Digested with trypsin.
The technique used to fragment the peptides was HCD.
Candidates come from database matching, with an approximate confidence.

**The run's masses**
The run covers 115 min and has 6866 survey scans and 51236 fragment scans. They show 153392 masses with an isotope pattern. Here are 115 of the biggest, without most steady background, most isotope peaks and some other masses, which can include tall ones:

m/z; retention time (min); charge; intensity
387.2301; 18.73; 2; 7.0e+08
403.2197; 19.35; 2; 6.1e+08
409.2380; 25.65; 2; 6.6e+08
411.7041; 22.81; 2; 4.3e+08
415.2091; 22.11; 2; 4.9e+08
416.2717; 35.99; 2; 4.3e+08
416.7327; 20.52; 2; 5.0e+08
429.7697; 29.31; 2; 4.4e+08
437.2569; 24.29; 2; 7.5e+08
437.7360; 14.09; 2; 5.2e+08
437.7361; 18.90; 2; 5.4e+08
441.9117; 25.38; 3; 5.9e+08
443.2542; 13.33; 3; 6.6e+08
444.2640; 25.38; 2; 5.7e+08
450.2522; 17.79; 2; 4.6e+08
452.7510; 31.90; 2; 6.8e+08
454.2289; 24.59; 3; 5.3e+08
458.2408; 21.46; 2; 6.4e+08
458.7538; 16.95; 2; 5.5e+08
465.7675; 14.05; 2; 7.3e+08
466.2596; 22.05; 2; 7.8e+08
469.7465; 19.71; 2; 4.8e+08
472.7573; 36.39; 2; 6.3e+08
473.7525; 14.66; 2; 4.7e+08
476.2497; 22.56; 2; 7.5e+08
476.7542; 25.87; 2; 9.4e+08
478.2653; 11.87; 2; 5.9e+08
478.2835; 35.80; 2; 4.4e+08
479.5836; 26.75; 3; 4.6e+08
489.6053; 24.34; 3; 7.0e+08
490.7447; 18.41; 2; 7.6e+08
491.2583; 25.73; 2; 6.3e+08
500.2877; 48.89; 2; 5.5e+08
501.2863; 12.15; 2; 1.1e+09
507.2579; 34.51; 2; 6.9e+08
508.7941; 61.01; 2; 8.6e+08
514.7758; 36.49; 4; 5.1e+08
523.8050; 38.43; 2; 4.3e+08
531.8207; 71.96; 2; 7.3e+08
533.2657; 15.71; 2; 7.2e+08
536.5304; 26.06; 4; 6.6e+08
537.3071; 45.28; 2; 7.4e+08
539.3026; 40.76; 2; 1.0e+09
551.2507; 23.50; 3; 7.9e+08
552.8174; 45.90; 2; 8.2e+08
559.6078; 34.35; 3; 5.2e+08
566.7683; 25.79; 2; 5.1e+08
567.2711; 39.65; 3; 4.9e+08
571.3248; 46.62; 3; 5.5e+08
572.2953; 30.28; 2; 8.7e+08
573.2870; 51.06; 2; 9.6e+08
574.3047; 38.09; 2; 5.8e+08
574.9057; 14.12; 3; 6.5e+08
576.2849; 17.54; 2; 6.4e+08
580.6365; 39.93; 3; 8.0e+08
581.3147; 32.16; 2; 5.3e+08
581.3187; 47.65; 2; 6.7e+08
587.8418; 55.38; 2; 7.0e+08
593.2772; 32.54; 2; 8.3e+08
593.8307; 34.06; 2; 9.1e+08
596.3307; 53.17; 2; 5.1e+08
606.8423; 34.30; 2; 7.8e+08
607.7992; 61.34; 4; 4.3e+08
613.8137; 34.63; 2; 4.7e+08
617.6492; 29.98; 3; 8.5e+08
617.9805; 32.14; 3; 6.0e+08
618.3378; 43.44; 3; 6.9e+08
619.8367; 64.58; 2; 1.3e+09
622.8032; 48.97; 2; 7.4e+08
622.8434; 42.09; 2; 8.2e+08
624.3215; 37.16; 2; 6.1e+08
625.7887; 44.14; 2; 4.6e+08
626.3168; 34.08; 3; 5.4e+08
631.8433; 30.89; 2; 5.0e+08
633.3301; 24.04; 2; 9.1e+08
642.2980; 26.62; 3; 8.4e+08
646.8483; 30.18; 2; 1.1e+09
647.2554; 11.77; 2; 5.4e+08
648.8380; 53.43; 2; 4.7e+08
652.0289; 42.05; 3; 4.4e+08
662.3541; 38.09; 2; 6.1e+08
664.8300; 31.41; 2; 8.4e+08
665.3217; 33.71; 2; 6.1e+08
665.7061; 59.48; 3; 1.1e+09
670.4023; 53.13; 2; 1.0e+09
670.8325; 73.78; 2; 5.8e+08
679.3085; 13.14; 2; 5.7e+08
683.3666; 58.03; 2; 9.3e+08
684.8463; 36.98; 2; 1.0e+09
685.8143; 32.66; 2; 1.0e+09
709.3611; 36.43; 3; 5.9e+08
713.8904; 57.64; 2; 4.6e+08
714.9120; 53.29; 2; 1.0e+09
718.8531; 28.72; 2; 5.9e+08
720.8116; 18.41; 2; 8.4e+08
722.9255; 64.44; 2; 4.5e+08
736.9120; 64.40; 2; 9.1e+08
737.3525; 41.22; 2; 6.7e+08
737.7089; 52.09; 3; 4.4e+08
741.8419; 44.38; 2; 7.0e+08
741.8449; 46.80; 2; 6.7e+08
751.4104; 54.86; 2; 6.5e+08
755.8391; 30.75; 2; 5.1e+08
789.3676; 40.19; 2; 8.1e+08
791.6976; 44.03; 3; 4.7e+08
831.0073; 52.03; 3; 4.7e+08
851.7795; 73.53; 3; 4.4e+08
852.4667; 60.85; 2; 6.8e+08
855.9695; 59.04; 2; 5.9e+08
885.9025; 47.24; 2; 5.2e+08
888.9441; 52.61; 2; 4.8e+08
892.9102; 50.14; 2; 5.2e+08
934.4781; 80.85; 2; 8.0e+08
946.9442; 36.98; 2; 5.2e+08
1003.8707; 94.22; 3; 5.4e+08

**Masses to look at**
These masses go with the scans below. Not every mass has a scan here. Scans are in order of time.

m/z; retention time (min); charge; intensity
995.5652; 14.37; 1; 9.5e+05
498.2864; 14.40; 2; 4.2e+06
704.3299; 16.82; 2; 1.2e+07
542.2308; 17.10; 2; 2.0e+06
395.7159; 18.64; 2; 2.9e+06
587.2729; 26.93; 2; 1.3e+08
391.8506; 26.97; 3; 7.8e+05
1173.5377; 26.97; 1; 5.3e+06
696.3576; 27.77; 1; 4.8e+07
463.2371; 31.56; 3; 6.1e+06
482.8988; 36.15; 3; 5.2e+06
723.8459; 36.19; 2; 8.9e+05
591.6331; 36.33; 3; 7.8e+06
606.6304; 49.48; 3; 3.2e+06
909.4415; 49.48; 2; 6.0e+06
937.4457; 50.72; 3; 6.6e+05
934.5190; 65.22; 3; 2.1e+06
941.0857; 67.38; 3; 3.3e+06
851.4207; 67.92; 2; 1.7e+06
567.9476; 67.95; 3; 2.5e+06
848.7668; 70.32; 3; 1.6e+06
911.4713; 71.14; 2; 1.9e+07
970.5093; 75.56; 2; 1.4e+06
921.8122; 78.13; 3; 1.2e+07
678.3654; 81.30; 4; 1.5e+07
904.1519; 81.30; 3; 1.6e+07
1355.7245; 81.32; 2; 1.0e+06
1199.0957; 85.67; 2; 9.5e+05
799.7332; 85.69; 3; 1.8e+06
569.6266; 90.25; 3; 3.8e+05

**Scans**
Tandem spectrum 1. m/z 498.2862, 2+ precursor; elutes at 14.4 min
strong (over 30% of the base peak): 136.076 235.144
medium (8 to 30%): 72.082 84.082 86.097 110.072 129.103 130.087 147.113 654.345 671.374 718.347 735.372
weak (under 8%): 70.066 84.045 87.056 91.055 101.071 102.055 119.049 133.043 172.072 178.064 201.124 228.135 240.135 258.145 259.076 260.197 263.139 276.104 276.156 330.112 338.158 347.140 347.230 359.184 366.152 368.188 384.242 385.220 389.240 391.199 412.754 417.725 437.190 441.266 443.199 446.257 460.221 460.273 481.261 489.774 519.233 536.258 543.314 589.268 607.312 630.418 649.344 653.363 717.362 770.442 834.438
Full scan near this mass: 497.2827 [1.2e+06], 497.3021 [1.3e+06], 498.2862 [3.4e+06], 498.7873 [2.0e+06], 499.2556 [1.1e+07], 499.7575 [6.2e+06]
What each peak is:
* 147.113 = y1 +K
* 260.197 = y2 +I
* 347.230 = y3 +S
* 630.418 = y6 +AVI
* 384.242 = y7^2+ +H
* 412.754 = y8^2+ +G
* 441.266 = y9^2+ +G
* 172.072 = b2 +NG
* 366.152 = b4 +GH
* 437.190 = b5 +A
* 536.258 = b6 +V
* 649.344 = b7 +I
* 129.103 = y1-H2O
* 130.087 = y1-NH3
* 519.233 = b6-NH3
* 87.056 = a1
* 338.158 = a4
* 489.774 = prec-NH3^2+
* 72.082 = imm V
* 84.082 = imm K-NH3
* 86.097 = imm L/I
* 110.072 = imm H
Peptide matches:
* NGGHAVISIK (very high)
Likely interfering peptide: YVQM[+15.9949]ALEK (2+), giving b2 263.139, y2 276.156, y3 389.240, b3 391.199, y5 607.312, y6 735.372, y7 834.438

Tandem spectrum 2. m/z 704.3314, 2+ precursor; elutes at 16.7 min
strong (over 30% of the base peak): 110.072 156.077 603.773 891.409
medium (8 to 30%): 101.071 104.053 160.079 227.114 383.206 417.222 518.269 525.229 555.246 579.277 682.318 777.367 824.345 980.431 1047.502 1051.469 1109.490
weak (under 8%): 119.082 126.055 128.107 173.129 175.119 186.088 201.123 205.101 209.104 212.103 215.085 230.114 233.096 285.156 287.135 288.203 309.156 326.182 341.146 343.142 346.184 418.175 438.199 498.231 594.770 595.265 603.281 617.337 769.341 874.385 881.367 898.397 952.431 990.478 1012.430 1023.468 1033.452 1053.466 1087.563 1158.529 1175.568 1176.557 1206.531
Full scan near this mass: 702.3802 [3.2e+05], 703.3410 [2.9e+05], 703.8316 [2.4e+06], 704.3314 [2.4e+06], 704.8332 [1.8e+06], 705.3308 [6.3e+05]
What each peak is:
* 175.119 = y1 +R
* 346.184 = y3 +GN
* 417.222 = y4 +A
* 518.269 = y5 +T
* 617.337 = y6 +V
* 777.367 = y7 +C[+57.0215]
* 891.409 = y8 +N
* 990.478 = y9 +V
* 1047.502 = y10 +G
* 1175.568 = y11 +Q
* 233.096 = b2 +MT
* 418.175 = b4 +QG
* 874.385 = y8-NH3
* 1158.529 = y11-NH3
* 579.277 = y11-H2O^2+
* 215.085 = b2-H2O
* 343.142 = b3-H2O
* 205.101 = a2
* 212.103 = int(TAG-H2O)
* 230.114 = int(TAG)
* 285.156 = int(QGV)
* 287.135 = int(TQG)
* 101.071 = imm Q
* 104.053 = imm M
Peptide matches:
* MTQGVNC[+57.0215]VTAGNR (very high)

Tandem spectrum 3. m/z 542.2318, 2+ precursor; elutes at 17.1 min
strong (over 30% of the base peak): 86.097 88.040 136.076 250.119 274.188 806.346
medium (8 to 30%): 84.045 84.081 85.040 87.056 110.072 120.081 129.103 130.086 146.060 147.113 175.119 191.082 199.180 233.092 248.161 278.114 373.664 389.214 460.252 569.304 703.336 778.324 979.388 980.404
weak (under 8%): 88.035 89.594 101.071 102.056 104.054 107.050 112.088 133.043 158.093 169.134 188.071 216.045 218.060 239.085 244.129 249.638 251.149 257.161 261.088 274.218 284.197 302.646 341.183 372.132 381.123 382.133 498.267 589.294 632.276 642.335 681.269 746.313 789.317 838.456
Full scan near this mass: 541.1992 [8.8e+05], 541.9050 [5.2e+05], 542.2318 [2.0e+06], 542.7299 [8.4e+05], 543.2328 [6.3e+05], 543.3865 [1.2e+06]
What each peak is:
* 175.119 = y1 +R
* 274.188 = y2 +V
* 389.214 = y3 +D
* 460.252 = y4 +A
* 589.294 = y5 +E
* 703.336 = y6 +N
* 806.346 = y7 +C
* 278.114 = b2 +NY
* 381.123 = b3 +C
* 158.093 = y1-NH3
* 257.161 = y2-NH3
* 789.317 = y7-NH3
* 261.088 = b2-NH3
* 87.056 = a1
* 250.119 = a2
* 218.060 = int(CN)
* 84.045 = imm E-H2O
* 88.040 = imm D
* 102.056 = imm E
* 112.088 = imm R-NH3
* 136.076 = imm Y
Peptide matches:
* NYCNEADVR (very high)

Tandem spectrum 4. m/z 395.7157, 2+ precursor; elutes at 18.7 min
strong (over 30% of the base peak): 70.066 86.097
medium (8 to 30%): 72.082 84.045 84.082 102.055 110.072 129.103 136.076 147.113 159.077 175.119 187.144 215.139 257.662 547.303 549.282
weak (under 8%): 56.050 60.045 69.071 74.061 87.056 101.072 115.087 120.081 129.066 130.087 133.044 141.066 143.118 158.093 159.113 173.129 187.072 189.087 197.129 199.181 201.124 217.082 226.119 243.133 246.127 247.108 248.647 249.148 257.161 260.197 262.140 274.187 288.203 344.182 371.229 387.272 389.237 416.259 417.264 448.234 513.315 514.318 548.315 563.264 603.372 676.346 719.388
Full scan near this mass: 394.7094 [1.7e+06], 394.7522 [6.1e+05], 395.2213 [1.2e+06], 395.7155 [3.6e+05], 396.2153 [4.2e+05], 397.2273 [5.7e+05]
What each peak is:
* 175.119 = y1 +R
* 288.203 = y2 +L
* 448.234 = y3 +C[+57.0215]
* 549.282 = y4 +T
* 719.388 = y6 +GI
* 129.066 = b2 +AG
* 158.093 = y1-NH3
* 101.072 = a2
* 74.061 = imm T
* 86.097 = imm L/I
* 133.044 = imm C(cam)
Peptide matches:
* AGITC[+57.0215]LR (very high)

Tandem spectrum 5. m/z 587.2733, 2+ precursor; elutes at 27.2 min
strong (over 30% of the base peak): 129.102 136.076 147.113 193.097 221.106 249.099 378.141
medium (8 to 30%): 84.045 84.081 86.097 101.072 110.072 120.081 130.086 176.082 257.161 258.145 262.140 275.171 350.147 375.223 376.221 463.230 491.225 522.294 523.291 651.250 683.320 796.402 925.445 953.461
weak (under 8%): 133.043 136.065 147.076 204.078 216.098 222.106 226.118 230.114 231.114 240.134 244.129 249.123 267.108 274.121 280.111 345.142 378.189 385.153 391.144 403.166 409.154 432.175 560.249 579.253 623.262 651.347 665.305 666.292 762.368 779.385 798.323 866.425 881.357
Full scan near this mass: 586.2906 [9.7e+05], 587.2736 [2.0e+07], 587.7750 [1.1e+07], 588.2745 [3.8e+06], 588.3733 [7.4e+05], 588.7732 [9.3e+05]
What each peak is:
* 147.113 = y1 +K
* 262.140 = y2 +D
* 375.223 = y3 +I
* 522.294 = y4 +F
* 779.385 = y6 +QE
* 866.425 = y7 +S
* 953.461 = y8 +S
* 129.102 = y1-H2O
* 130.086 = y1-NH3
* 244.129 = y2-H2O
* 762.368 = y6-NH3
* 193.097 = a2
* 345.142 = int(SQE)
* 432.175 = int(SSQE)
* 84.045 = imm E-H2O
* 84.081 = imm K-NH3
* 86.097 = imm L/I
* 101.072 = imm Q
* 120.081 = imm F
* 136.076 = imm Y
Peptide matches:
* GYSSQEFIDK (high)

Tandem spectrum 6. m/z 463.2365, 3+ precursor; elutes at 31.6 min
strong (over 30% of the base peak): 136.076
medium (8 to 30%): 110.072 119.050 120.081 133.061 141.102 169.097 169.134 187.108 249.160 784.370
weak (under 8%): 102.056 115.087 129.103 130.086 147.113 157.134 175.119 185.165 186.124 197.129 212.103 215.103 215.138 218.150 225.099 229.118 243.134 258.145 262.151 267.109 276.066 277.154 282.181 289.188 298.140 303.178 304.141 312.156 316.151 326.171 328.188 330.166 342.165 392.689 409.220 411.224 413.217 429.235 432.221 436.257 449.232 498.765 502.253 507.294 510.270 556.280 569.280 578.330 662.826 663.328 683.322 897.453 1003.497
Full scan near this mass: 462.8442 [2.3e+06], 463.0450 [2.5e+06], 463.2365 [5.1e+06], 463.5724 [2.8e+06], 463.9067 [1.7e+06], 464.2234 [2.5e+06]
What each peak is:
* 175.119 = y1 +R
* 303.178 = y2 +Q
* 432.221 = y3 +E
* 569.280 = y4 +H
* 683.322 = y5 +N
* 342.165 = y5^2+
* 784.370 = y6 +T
* 392.689 = y6^2+
* 897.453 = y7 +L
* 449.232 = y7^2+
* 498.765 = y8^2+ +V
* 556.280 = y9^2+ +D
* 277.154 = b2 +YL
* 249.160 = a2
* 187.108 = int(DV-CO)
* 197.129 = int(LT-H2O)
* 215.103 = int(DV)
* 215.138 = int(LT)
* 229.118 = int(LD)
* 267.109 = int(HE)
* 328.188 = int(LDV)
* 429.235 = int(DVLT)
* 102.056 = imm E
* 110.072 = imm H
* 136.076 = imm Y
Peptide matches:
* YLDVLTNHEQR (very high)

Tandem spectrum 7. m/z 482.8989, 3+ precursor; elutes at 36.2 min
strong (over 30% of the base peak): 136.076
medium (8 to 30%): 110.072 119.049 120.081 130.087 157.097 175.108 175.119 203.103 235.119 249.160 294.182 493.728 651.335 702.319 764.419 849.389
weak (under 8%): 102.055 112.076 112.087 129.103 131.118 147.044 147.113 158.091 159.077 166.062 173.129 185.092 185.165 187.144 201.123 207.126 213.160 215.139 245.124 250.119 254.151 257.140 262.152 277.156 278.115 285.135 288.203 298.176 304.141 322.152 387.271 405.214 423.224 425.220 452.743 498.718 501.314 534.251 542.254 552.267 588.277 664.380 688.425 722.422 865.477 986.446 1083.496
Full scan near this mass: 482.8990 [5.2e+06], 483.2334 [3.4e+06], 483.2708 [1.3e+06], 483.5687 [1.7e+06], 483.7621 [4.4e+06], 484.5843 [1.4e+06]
What each peak is:
* 175.119 = y1 +R
* 262.152 = y2 +S
* 425.220 = y3 +Y
* 588.277 = y4 +Y
* 702.319 = y5 +N
* 849.389 = y6 +F
* 986.446 = y7 +H
* 493.728 = y7^2+
* 1083.496 = y8 +P
* 542.254 = y8^2+
* 277.156 = b2 +YL
* 158.091 = y1-NH3
* 245.124 = y2-NH3
* 249.160 = a2
* 157.097 = int(SP-CO)
* 173.129 = int(LS-CO)
* 185.092 = int(SP)
* 201.123 = int(LS)
* 207.126 = int(PH-CO)
* 235.119 = int(PH)
* 250.119 = int(NY-CO)
* 257.140 = int(HF-CO)
* 278.115 = int(NY)
* 285.135 = int(HF)
* 298.176 = int(LSP)
* 304.141 = int(SPH-H2O)
* 322.152 = int(SPH)
* 110.072 = imm H
* 112.087 = imm R-NH3
* 120.081 = imm F
* 136.076 = imm Y
Peptide matches:
* YLSPHFNYYSR (very high)

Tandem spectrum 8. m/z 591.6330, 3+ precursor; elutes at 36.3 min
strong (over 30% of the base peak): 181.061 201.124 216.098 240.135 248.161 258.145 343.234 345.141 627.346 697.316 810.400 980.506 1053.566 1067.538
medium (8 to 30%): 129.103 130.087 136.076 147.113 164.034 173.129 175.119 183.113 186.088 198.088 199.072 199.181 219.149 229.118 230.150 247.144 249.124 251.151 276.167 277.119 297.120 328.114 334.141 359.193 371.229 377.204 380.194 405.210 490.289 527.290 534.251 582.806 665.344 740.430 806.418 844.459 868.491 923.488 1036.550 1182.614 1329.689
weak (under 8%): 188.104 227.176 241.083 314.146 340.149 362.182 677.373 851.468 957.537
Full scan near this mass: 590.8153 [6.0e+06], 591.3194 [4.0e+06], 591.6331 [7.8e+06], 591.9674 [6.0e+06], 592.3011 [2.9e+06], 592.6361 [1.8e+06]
What each peak is:
* 147.113 = y1 +K
* 248.161 = y2 +T
* 377.204 = y3 +E
* 490.289 = y4 +L
* 627.346 = y5 +H
* 740.430 = y6 +I
* 868.491 = y7 +Q
* 1053.566 = y9 +GQ
* 527.290 = y9^2+
* 1182.614 = y10 +E
* 1329.689 = y11 +F
* 665.344 = y11^2+
* 216.098 = b2 +SQ
* 345.141 = b3 +E
* 129.103 = y1-H2O
* 130.087 = y1-NH3
* 230.150 = y2-H2O
* 359.193 = y3-H2O
* 851.468 = y7-NH3
* 1036.550 = y9-NH3
* 582.806 = y10-H2O^2+
* 198.088 = b2-H2O
* 199.072 = b2-NH3
* 328.114 = b3-NH3
* 188.104 = a2
* 314.146 = int(GQQ)
* 334.141 = int(FEG)
* 362.182 = int(HLE-H2O)
* 380.194 = int(HLE)
Peptide matches:
* SQEVFEGQQIHLETK (very high)
Likely interfering peptide: ISGLIYEETR (2+), giving y1 175.119, b2 201.124, b3 258.145, y2 276.167, b4 371.229, y3 405.210, y4 534.251, y5 697.316, y6 810.400, y7 923.488, y8 980.506, y9 1067.538

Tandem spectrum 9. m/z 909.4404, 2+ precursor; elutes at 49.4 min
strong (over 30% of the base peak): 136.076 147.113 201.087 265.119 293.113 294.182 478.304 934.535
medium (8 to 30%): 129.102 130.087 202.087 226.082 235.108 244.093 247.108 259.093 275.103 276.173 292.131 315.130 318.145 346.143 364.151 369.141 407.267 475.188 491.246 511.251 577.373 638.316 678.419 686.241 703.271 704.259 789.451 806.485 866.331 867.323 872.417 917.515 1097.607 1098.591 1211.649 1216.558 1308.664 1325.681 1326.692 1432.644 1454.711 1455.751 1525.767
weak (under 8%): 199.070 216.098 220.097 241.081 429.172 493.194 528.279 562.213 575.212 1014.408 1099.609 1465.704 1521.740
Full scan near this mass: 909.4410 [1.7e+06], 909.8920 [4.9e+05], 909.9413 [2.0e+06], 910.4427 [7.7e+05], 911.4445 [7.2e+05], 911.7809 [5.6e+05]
What each peak is:
* 147.113 = y1 +K
* 294.182 = y2 +F
* 407.267 = y3 +I
* 478.304 = y4 +A
* 577.373 = y5 +V
* 678.419 = y6 +T
* 806.485 = y7 +Q
* 934.535 = y8 +Q
* 1097.607 = y9 +Y
* 1211.649 = y10 +N
* 1325.681 = y11 +N
* 1454.711 = y12 +E
* 1525.767 = y13 +A
* 293.113 = b2 +EY
* 364.151 = b3 +A
* 493.194 = b4 +E
* 129.102 = y1-H2O
* 130.087 = y1-NH3
* 276.173 = y2-H2O
* 789.451 = y7-NH3
* 917.515 = y8-NH3
* 1308.664 = y11-NH3
* 275.103 = b2-H2O
* 346.143 = b3-H2O
* 475.188 = b4-H2O
* 703.271 = b6-H2O
* 704.259 = b6-NH3
* 866.331 = b7-H2O
* 867.323 = b7-NH3
* 265.119 = a2
* 201.087 = int(AE)
* 216.098 = int(EN-CO)
* 226.082 = int(EN-H2O)
* 235.108 = int(YA)
* 244.093 = int(EN)
* 292.131 = int(YQ)
* 315.130 = int(AEN)
* 429.172 = int(AENN)
* 136.076 = imm Y
* 1326.692 = y11 isotope
Peptide matches:
* EYAENNYQQTVAIFK (very high)

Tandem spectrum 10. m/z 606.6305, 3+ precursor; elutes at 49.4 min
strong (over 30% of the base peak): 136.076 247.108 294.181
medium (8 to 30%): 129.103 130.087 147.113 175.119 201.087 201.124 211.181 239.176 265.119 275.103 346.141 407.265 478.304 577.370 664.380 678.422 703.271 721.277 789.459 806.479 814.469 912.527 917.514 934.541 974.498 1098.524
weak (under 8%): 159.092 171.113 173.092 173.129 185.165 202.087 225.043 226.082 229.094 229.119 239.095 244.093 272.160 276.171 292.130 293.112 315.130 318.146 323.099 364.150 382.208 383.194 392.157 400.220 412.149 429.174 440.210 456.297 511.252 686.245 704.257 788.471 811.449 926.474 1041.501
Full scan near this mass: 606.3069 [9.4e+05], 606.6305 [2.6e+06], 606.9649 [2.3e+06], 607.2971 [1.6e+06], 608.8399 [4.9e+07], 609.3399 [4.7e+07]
Same neutral mass as scan 9, at another charge and at about the same time. The peaks in common include scan 9's y1, y2, y3, y4, y5, y6, y7 and y8.
What each peak is:
* 147.113 = y1 +K
* 294.181 = y2 +F
* 407.265 = y3 +I
* 478.304 = y4 +A
* 577.370 = y5 +V
* 678.422 = y6 +T
* 806.479 = y7 +Q
* 934.541 = y8 +Q
* 293.112 = b2 +EY
* 364.150 = b3 +A
* 721.277 = b6 +ENN
* 129.103 = y1-H2O
* 130.087 = y1-NH3
* 276.171 = y2-H2O
* 788.471 = y7-H2O
* 789.459 = y7-NH3
* 917.514 = y8-NH3
* 275.103 = b2-H2O
* 346.141 = b3-H2O
* 703.271 = b6-H2O
* 704.257 = b6-NH3
* 265.119 = a2
* 171.113 = int(VA)
* 173.092 = int(AE-CO)
* 173.129 = int(TV-CO)
* 201.087 = int(AE)
* 201.124 = int(TV)
* 226.082 = int(EN-H2O)
* 229.094 = int(NN)
* 244.093 = int(EN)
* 272.160 = int(TVA)
* 292.130 = int(YQ)
* 315.130 = int(AEN)
* 392.157 = int(NNY)
* 400.220 = int(QTVA)
* 429.174 = int(AENN)
* 136.076 = imm Y
Peptide matches:
* EYAENNYQQTVAIFK (very high)

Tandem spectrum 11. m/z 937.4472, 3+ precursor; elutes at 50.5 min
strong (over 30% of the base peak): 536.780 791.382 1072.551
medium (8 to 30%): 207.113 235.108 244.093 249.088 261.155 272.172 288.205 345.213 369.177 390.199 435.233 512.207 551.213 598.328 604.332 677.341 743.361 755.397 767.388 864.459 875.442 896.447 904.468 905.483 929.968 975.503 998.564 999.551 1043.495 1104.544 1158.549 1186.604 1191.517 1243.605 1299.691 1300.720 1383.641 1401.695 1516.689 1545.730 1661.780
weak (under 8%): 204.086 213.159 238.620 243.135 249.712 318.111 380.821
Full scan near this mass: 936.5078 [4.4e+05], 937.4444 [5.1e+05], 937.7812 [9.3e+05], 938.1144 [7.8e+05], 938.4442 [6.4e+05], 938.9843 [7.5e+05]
What each peak is:
* 272.172 = y2 +PR
* 435.233 = y3 +Y
* 677.341 = y5 +NQ
* 791.382 = y6 +N
* 904.468 = y7 +I
* 975.503 = y8 +A
* 1072.551 = y9 +P
* 536.780 = y9^2+
* 1186.604 = y10 +N
* 1243.605 = y11 +G
* 1401.695 = y13 +GT
* 1545.730 = y15 +GS
* 235.108 = b2 +FS
* 551.213 = b5 +SND
* 207.113 = a2
* 244.093 = int(DQ)
Peptide matches:
* FSSNDQMTLQIGSGTGNPAINNQYPR (very high)

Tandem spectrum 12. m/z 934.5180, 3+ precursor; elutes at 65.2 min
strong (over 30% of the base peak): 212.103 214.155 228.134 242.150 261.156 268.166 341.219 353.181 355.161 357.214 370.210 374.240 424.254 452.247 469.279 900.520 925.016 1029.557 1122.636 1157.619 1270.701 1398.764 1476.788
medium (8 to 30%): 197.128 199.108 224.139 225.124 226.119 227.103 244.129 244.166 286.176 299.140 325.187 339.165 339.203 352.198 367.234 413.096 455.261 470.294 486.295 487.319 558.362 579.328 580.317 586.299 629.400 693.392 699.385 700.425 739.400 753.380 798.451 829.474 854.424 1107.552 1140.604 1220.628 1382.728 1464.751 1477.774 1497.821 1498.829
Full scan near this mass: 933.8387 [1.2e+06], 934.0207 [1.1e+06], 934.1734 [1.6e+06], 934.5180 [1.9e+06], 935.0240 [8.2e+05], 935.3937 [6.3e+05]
What each peak is:
* 244.166 = y2 +PK
* 341.219 = y3 +P
* 455.261 = y4 +N
* 228.134 = y4^2+
* 586.299 = y5 +M
* 699.385 = y6 +I
* 798.451 = y7 +V
* 1122.636 = y10 +PNI
* 1476.788 = y13 +PEQ
* 286.176 = b3 +IAT
* 357.214 = b4 +A
* 470.294 = b5 +L
* 268.166 = b3-H2O
* 339.203 = b4-H2O
* 226.119 = int(ATA-H2O)
* 244.129 = int(ATA)
* 325.187 = int(PNI)
* 355.161 = int(PEQ)
* 367.234 = int(PGIV)
* 424.254 = int(PNIV)
Peptide matches:
* IATALPGIVQEETPEQPNIVIMNPPK picked at isotope +2 (high)

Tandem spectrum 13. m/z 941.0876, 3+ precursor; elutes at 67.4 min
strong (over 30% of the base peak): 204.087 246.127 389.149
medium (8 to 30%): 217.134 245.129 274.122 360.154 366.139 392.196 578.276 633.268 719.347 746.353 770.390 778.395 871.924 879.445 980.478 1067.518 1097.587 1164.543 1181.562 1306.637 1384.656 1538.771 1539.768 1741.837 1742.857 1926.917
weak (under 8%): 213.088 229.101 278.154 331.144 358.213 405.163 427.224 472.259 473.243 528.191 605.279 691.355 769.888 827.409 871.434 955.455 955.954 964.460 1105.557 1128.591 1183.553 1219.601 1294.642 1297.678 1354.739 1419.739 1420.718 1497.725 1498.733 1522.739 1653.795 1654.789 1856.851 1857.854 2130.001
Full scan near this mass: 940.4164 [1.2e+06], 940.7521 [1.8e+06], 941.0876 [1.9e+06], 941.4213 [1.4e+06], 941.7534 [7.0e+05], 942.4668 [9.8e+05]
What each peak is:
* 278.154 = y2 +MK
* 392.196 = y3 +N
* 578.276 = y4 +W
* 691.355 = y5 +L
* 778.395 = y6 +S
* 879.445 = y7 +T
* 980.478 = y8 +T
* 1067.518 = y9 +S
* 1181.562 = y10 +N
* 1294.642 = y11 +I
* 1538.771 = y13 +PF
* 769.888 = y13^2+
* 1653.795 = y14 +D
* 827.409 = y14^2+
* 274.122 = b2 +C[+57.0215]I
* 389.149 = b3 +D
* 633.268 = b5 +PF
* 746.353 = b6 +I
* 1164.543 = y10-NH3
* 246.127 = a2
* 605.279 = a5
* 204.087 = oxonium HexNAc
* 366.139 = oxonium HexHexNAc
* 528.191 = oxonium Hex2HexNAc
* 1926.917 = Y0
* 2130.001 = Y1
* 213.088 = int(DP)
* 217.134 = int(PF-CO)
* 245.129 = int(PF)
* 358.213 = int(PFI)
* 360.154 = int(DPF)
* 472.259 = int(PFIN)
* 473.243 = int(IDPF)
* 770.390 = y13^2+ isotope
* 1539.768 = y13 isotope
* 1654.789 = y14 isotope
Peptide matches:
* C[+57.0215]IDPFIN[+892.3172]STTSLWNMK picked at isotope +2 (high)

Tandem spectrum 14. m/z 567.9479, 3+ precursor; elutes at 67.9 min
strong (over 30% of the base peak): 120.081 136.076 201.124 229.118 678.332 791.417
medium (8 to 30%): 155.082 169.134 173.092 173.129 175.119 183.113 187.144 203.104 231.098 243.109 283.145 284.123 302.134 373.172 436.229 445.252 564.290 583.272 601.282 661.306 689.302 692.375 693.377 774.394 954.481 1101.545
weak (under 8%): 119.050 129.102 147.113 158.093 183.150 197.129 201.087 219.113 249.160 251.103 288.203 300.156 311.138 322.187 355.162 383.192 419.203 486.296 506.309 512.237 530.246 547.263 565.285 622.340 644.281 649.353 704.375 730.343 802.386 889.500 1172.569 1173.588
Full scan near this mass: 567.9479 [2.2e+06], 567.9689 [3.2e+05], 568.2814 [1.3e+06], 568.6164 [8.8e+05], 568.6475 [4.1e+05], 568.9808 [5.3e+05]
What each peak is:
* 175.119 = y1 +R
* 322.187 = y2 +F
* 436.229 = y3 +N
* 564.290 = y4 +Q
* 678.332 = y5 +N
* 791.417 = y6 +I
* 954.481 = y7 +Y
* 1101.545 = y8 +F
* 229.118 = b2 +DL
* 300.156 = b3 +A
* 530.246 = b5 +TE
* 601.282 = b6 +A
* 158.093 = y1-NH3
* 419.203 = y3-NH3
* 547.263 = y4-NH3
* 661.306 = y5-NH3
* 774.394 = y6-NH3
* 383.192 = b4-H2O
* 512.237 = b5-H2O
* 583.272 = b6-H2O
* 730.343 = b7-H2O
* 201.124 = a2
* 155.082 = int(AT-H2O)
* 173.092 = int(AT)
* 201.087 = int(EA)
* 203.104 = int(TE-CO)
* 219.113 = int(AF)
* 231.098 = int(TE)
* 243.109 = int(NQ)
* 283.145 = int(FY-CO)
* 284.123 = int(ATE-H2O)
* 302.134 = int(ATE)
* 311.138 = int(FY)
* 373.172 = int(ATEA)
* 120.081 = imm F
* 136.076 = imm Y
Peptide matches:
* DLATEAFYINQNFR (very high)

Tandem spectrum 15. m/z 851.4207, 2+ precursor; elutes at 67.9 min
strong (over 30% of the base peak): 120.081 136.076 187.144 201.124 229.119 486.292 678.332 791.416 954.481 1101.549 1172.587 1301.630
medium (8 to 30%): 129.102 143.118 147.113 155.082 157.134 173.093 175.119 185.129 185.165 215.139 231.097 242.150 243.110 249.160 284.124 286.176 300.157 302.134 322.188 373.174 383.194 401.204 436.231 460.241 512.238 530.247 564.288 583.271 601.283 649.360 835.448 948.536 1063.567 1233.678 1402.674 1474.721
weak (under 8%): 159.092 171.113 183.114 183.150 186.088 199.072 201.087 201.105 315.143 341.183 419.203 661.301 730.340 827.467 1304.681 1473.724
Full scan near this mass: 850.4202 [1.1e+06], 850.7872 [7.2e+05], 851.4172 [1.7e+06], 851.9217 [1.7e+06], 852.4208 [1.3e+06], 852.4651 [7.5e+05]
Same neutral mass as scan 14, in a different charge state and at about the same time. Recurring here: that scan's y1, y2, y3, y4, y5, y6, y7 and y8.
What each peak is:
* 175.119 = y1 +R
* 322.188 = y2 +F
* 436.231 = y3 +N
* 564.288 = y4 +Q
* 678.332 = y5 +N
* 791.416 = y6 +I
* 954.481 = y7 +Y
* 1101.549 = y8 +F
* 1172.587 = y9 +A
* 1301.630 = y10 +E
* 1402.674 = y11 +T
* 1473.724 = y12 +A
* 229.119 = b2 +DL
* 300.157 = b3 +A
* 401.204 = b4 +T
* 530.247 = b5 +E
* 601.283 = b6 +A
* 419.203 = y3-NH3
* 661.301 = y5-NH3
* 383.194 = b4-H2O
* 512.238 = b5-H2O
* 583.271 = b6-H2O
* 730.340 = b7-H2O
* 201.124 = a2
* 155.082 = int(AT-H2O)
* 157.134 = int(LA-CO)
* 173.093 = int(AT)
* 185.129 = int(LA)
* 201.087 = int(EA)
* 231.097 = int(TE)
* 243.110 = int(NQ)
* 284.124 = int(ATE-H2O)
* 286.176 = int(LAT)
* 302.134 = int(ATE)
* 373.174 = int(ATEA)
* 120.081 = imm F
* 136.076 = imm Y
Peptide matches:
* DLATEAFYINQNFR (very high)

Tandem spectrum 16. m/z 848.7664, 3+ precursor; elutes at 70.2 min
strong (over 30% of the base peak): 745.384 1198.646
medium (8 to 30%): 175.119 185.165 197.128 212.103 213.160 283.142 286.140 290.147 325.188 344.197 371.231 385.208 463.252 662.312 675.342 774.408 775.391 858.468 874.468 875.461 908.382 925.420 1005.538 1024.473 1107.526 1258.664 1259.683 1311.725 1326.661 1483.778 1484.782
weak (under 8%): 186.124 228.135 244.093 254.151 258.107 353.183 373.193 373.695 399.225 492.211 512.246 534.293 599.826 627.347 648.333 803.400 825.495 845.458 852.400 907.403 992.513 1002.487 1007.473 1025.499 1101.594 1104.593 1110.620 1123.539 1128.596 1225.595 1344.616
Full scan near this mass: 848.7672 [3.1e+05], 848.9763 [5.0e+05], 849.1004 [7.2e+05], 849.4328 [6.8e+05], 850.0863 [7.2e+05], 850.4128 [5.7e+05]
What each peak is:
* 463.252 = y4
* 534.293 = y5 +A
* 648.333 = y6 +N
* 745.384 = y7 +P
* 373.193 = y7^2+
* 858.468 = y8 +L
* 1005.538 = y9 +F
* 1104.593 = y10 +V
* 1258.664 = y12 +GP
* 925.420 = b8
* 1024.473 = b9 +V
* 1123.539 = b10 +V
* 344.197 = y3-H2O
* 875.461 = y16-NH3^2+
* 907.403 = b8-H2O
* 908.382 = b8-NH3
* 254.151 = int(GPV)
* 283.142 = int(PNA)
* 325.188 = int(LPN)
* 492.211 = int(DQTF)
* 512.246 = int(PNATQ)
Peptide matches:
* VGNYDQTFVVYGPVFLPNATQSK (very high)
Likely interfering peptide: VIGDLPNIVIGISDDR (2+), giving y1 175.119, b2 213.160, y2 290.147, b4 385.208, y6 662.312, y7 775.391, y8 874.468, y10 1101.594, y11 1198.646, y12 1311.725, y14 1483.778

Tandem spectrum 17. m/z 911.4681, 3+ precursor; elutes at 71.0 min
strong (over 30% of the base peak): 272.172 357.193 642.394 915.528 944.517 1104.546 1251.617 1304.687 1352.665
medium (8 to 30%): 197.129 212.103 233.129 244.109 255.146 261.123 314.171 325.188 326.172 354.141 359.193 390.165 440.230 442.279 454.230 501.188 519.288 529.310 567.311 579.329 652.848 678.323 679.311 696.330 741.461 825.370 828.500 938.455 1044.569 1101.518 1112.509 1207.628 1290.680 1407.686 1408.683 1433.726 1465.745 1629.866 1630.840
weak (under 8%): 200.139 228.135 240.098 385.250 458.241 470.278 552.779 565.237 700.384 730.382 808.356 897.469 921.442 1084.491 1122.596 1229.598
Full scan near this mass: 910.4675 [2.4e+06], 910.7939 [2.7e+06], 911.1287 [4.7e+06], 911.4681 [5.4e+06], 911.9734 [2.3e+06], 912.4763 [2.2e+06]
What each peak is:
* 272.172 = y2 +PR
* 442.279 = y4 +GL
* 529.310 = y5 +S
* 642.394 = y6 +L
* 741.461 = y7 +V
* 828.500 = y8 +S
* 915.528 = y9 +S
* 1044.569 = y10 +E
* 1207.628 = y11 +Y
* 1304.687 = y12 +P
* 652.848 = y12^2+
* 1433.726 = y13 +E
* 1629.866 = y15 +PV
* 696.330 = b6
* 825.370 = b7 +E
* 938.455 = b8 +I
* 1101.518 = b9 +Y
* 255.146 = y2-NH3
* 240.098 = b2-H2O
* 354.141 = b3-H2O
* 565.237 = b5-H2O
* 678.323 = b6-H2O
* 679.311 = b6-NH3
* 808.356 = b7-NH3
* 921.442 = b8-NH3
* 1084.491 = b9-NH3
* 1408.683 = b12-H2O
* 197.129 = int(PV)
* 200.139 = int(NI-CO)
* 212.103 = int(NP)
* 228.135 = int(NI)
* 233.129 = int(YP-CO)
* 261.123 = int(YP)
* 325.188 = int(PNI)
* 326.172 = int(PVE)
* 390.165 = int(EPY)
* 454.230 = int(PNIE)
* 567.311 = int(PNIEI)
* 730.382 = int(PNIEIY)
Peptide matches:
* EQNPNIEIYPVEPYESSVLSGLPR picked at isotope +2 (very high)

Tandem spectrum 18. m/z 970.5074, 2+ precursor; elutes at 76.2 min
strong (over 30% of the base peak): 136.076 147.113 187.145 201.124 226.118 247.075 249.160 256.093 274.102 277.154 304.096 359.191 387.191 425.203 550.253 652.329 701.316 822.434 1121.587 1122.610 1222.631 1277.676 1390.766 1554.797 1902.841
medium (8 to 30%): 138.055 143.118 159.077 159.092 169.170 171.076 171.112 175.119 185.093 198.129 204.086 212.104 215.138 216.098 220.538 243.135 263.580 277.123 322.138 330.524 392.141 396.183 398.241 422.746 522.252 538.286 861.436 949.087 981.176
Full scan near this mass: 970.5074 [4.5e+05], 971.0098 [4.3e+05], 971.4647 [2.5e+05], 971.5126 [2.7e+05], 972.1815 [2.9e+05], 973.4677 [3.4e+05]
What each peak is:
* 147.113 = y1 +K
* 425.203 = y3 +YD
* 538.286 = y4 +I
* 652.329 = y5 +N
* 822.434 = y7 +GL
* 1121.587 = y10 +DAL
* 1277.676 = y12 +GV
* 1390.766 = y13 +L
* 159.077 = b2 +GT
* 274.102 = b3 +D
* 387.191 = b4 +L
* 550.253 = b5 +Y
* 256.093 = b3-H2O
* 359.191 = a4
* 398.241 = int(LGLN)
* 136.076 = imm Y
Peptide matches:
* GTDLYLGVDALGLNIYDK (very high)

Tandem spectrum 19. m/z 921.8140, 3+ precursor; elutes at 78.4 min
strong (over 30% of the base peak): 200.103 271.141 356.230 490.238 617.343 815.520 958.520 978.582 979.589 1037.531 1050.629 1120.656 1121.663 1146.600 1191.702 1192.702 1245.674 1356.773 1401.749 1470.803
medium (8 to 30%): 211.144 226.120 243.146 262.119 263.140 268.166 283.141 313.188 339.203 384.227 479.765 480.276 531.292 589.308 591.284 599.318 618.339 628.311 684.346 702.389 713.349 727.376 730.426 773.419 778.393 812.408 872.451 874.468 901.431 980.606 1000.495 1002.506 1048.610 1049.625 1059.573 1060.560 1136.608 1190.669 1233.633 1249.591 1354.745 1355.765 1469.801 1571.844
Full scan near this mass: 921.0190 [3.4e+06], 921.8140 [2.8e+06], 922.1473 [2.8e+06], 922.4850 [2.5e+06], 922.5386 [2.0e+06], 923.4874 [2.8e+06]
What each peak is:
* 480.276 = y4
* 617.343 = y5 +H
* 730.426 = y6 +L
* 958.520 = y8 +PM
* 479.765 = y8^2+
* 1059.573 = y9 +T
* 1146.600 = y10 +S
* 1245.674 = y11 +V
* 1401.749 = y13 +GV
* 200.103 = b3 +AGA
* 271.141 = b4 +A
* 384.227 = b5 +L
* 531.292 = b6 +F
* 872.451 = b9 +NVQ
* 1249.591 = b12 +FDD
* 628.311 = b7-NH3
* 727.376 = b8-NH3
* 1002.506 = b10-NH3
* 243.146 = a4
* 356.230 = a5
* 313.188 = int(GAAL)
* 713.349 = int(PMLHYA)
Peptide matches:
* AGAALFNVQFDDIGVVSTPMLHYAVK (very high)

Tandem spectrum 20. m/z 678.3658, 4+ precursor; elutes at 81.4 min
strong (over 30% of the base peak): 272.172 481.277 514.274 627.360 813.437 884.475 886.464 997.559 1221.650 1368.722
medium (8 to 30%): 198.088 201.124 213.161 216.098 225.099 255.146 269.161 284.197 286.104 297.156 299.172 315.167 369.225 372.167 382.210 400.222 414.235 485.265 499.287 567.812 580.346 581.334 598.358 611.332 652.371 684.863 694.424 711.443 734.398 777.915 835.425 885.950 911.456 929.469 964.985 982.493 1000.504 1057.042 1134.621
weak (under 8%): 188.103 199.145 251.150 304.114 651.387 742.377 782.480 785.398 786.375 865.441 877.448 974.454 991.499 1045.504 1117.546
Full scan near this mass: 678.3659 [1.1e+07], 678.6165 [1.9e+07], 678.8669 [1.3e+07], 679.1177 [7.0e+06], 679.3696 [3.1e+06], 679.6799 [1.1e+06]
What each peak is:
* 272.172 = y2 +PR
* 514.274 = y4 +NQ
* 627.360 = y5 +I
* 813.437 = y6 +W
* 884.475 = y7 +A
* 997.559 = y8 +L
* 1134.621 = y9 +H
* 567.812 = y9^2+
* 1221.650 = y10 +S
* 611.332 = y10^2+
* 1368.722 = y11 +F
* 684.863 = y11^2+
* 734.398 = y12^2+ +V
* 777.915 = y13^2+ +S
* 835.425 = y14^2+ +D
* 885.950 = y15^2+ +T
* 929.469 = y16^2+ +S
* 964.985 = y17^2+ +A
* 1000.504 = y18^2+ +A
* 1057.042 = y19^2+ +L
* 299.172 = b3 +AIN
* 400.222 = b4 +T
* 499.287 = b5 +V
* 598.358 = b6 +V
* 711.443 = b7 +L
* 782.480 = b8 +A
* 255.146 = y2-NH3
* 991.499 = y18-H2O^2+
* 382.210 = b4-H2O
* 481.277 = b5-H2O
* 580.346 = b6-H2O
* 581.334 = b6-NH3
* 188.103 = int(NT-CO)
* 198.088 = int(NT-H2O)
* 199.145 = int(VV)
* 201.124 = int(TV)
* 213.161 = int(VL)
* 216.098 = int(NT)
* 225.099 = int(SH)
* 251.150 = int(HL)
* 284.197 = int(VLA)
* 286.104 = int(STD-H2O)
* 297.156 = int(NTV-H2O)
* 304.114 = int(STD)
* 315.167 = int(NTV)
* 372.167 = int(FSH)
* 414.235 = int(NTVV)
Peptide matches:
* AINTVVLAASTDSVFSHLAWINQPR (very high)

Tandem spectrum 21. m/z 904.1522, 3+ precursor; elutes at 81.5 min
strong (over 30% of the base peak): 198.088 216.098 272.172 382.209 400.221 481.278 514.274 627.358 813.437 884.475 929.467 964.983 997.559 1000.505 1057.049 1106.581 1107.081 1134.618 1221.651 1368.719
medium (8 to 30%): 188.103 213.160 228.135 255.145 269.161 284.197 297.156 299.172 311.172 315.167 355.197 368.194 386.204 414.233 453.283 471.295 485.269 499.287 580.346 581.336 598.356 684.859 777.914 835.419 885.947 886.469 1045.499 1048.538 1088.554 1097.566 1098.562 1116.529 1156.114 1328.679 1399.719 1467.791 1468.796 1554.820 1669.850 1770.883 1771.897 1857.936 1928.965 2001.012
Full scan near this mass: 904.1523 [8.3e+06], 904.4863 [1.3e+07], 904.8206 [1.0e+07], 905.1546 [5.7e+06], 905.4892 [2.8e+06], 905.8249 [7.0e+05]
Same neutral mass as scan 20, in a different charge state and at about the same time. Recurring here: that scan's y11, y11^2+, y13^2+, y15^2+, y16^2+, y17^2+, y18^2+ and y19^2+.
What each peak is:
* 272.172 = y2 +PR
* 514.274 = y4 +NQ
* 627.358 = y5 +I
* 813.437 = y6 +W
* 884.475 = y7 +A
* 997.559 = y8 +L
* 1134.618 = y9 +H
* 1221.651 = y10 +S
* 1368.719 = y11 +F
* 684.859 = y11^2+
* 1467.791 = y12 +V
* 1554.820 = y13 +S
* 777.914 = y13^2+
* 1669.850 = y14 +D
* 1770.883 = y15 +T
* 885.947 = y15^2+
* 1857.936 = y16 +S
* 929.467 = y16^2+
* 1928.965 = y17 +A
* 964.983 = y17^2+
* 1000.505 = y18^2+ +A
* 1057.049 = y19^2+ +L
* 1106.581 = y20^2+ +V
* 299.172 = b3 +AIN
* 400.221 = b4 +T
* 499.287 = b5 +V
* 598.356 = b6 +V
* 1156.114 = b22^2+
* 255.145 = y2-NH3
* 1048.538 = y19-NH3^2+
* 1097.566 = y20-H2O^2+
* 382.209 = b4-H2O
* 481.278 = b5-H2O
* 580.346 = b6-H2O
* 581.336 = b6-NH3
* 471.295 = a5
* 188.103 = int(NT-CO)
* 198.088 = int(NT-H2O)
* 213.160 = int(VL)
* 216.098 = int(NT)
* 228.135 = int(IN)
* 284.197 = int(VLA)
* 297.156 = int(NTV-H2O)
* 315.167 = int(NTV)
* 414.233 = int(NTVV)
* 1107.081 = y20^2+ isotope
* 1468.796 = y12 isotope
* 1771.897 = y15 isotope
Peptide matches:
* AINTVVLAASTDSVFSHLAWINQPR (very high)

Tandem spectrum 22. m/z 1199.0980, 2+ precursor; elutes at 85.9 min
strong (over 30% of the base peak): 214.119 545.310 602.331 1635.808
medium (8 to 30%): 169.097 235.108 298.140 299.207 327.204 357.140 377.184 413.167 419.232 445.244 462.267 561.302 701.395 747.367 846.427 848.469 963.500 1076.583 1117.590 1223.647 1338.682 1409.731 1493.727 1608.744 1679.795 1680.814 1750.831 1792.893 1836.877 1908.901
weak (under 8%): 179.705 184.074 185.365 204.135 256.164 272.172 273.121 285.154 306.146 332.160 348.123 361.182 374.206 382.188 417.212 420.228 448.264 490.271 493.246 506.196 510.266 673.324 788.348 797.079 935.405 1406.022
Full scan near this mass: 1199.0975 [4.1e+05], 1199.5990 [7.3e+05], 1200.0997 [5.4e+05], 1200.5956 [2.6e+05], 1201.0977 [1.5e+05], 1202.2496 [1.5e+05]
What each peak is:
* 204.135 = y2 +GK
* 448.264 = y4 +PF
* 545.310 = y5 +P
* 602.331 = y6 +G
* 701.395 = y7 +V
* 848.469 = y8 +F
* 963.500 = y9 +D
* 1076.583 = y10 +L
* 1223.647 = y11 +F
* 1338.682 = y12 +D
* 1409.731 = y13 +A
* 1635.808 = y15 +PE
* 1836.877 = y17 +SN
* 214.119 = b3 +AAA
* 327.204 = b4 +L
* 490.271 = b5 +Y
* 561.302 = b6 +A
* 299.207 = a4
* 235.108 = int(YA)
* 256.164 = int(AAL)
* 273.121 = int(ASN)
* 298.140 = int(PEA)
* 413.167 = int(PEAD)
* 419.232 = int(AALY)
* 673.324 = int(PEADFL)
Peptide matches:
* AAALYASNPEADFLDFVGPPFGK (very high)

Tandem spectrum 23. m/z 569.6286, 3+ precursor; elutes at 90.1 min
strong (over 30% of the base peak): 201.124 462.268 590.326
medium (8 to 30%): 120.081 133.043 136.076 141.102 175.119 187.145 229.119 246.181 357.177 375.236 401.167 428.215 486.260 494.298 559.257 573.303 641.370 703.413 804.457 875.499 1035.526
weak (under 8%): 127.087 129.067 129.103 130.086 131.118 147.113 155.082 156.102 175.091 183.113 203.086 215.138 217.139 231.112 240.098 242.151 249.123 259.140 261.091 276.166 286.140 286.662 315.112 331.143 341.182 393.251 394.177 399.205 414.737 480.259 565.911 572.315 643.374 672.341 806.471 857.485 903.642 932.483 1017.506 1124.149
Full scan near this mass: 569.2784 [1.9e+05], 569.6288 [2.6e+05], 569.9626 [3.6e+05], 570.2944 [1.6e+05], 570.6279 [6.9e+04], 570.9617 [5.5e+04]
What each peak is:
* 175.119 = y1 +R
* 276.166 = y2 +T
* 375.236 = y3 +V
* 462.268 = y4 +S
* 590.326 = y5 +Q
* 703.413 = y6 +L
* 804.457 = y7 +T
* 875.499 = y8 +A
* 1035.526 = y9 +C[+57.0215]
* 229.119 = b2 +DL
* 357.177 = b3 +Q
* 428.215 = b4 +A
* 559.257 = b5 +M
* 672.341 = b6 +L
* 259.140 = y2-NH3
* 572.315 = y5-H2O
* 573.303 = y5-NH3
* 286.662 = y5-H2O^2+
* 857.485 = y8-H2O
* 1017.506 = y9-H2O
* 201.124 = a2
* 175.091 = int(AM-CO)
* 187.145 = int(TL-CO)
* 203.086 = int(AM)
* 215.138 = int(TL)
* 242.151 = int(LQ)
* 331.143 = int(QAM)
* 133.043 = imm C(cam)
Peptide matches:
* DLQAMLC[+57.0215]ATLQSVTR (high)

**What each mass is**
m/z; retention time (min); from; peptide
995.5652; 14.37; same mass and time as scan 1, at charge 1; NGGHAVISIK
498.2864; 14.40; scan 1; NGGHAVISIK
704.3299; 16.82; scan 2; MTQGVNC[+57.0215]VTAGNR
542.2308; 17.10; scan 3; NYCNEADVR
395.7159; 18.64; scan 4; AGITC[+57.0215]LR
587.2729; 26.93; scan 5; GYSSQEFIDK
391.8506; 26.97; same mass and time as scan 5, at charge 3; GYSSQEFIDK
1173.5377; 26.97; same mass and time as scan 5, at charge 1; GYSSQEFIDK
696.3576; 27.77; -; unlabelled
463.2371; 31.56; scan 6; YLDVLTNHEQR
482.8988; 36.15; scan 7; YLSPHFNYYSR
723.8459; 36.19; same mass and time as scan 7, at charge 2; YLSPHFNYYSR
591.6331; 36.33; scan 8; SQEVFEGQQIHLETK
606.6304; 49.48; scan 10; EYAENNYQQTVAIFK
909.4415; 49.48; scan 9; EYAENNYQQTVAIFK
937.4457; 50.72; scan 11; FSSNDQMTLQIGSGTGNPAINNQYPR
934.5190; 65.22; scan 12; IATALPGIVQEETPEQPNIVIMNPPK picked at isotope +2
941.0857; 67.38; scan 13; C[+57.0215]IDPFIN[+892.3172]STTSLWNMK picked at isotope +2
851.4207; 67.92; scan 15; DLATEAFYINQNFR
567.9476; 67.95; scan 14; DLATEAFYINQNFR
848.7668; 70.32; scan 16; VGNYDQTFVVYGPVFLPNATQSK
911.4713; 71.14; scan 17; EQNPNIEIYPVEPYESSVLSGLPR picked at isotope +2
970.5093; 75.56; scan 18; GTDLYLGVDALGLNIYDK
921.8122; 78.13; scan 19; AGAALFNVQFDDIGVVSTPMLHYAVK
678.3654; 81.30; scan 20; AINTVVLAASTDSVFSHLAWINQPR
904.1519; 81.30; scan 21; AINTVVLAASTDSVFSHLAWINQPR
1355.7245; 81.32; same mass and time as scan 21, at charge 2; AINTVVLAASTDSVFSHLAWINQPR
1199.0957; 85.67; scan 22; AAALYASNPEADFLDFVGPPFGK
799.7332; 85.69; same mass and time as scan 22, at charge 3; AAALYASNPEADFLDFVGPPFGK
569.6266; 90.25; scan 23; DLQAMLC[+57.0215]ATLQSVTR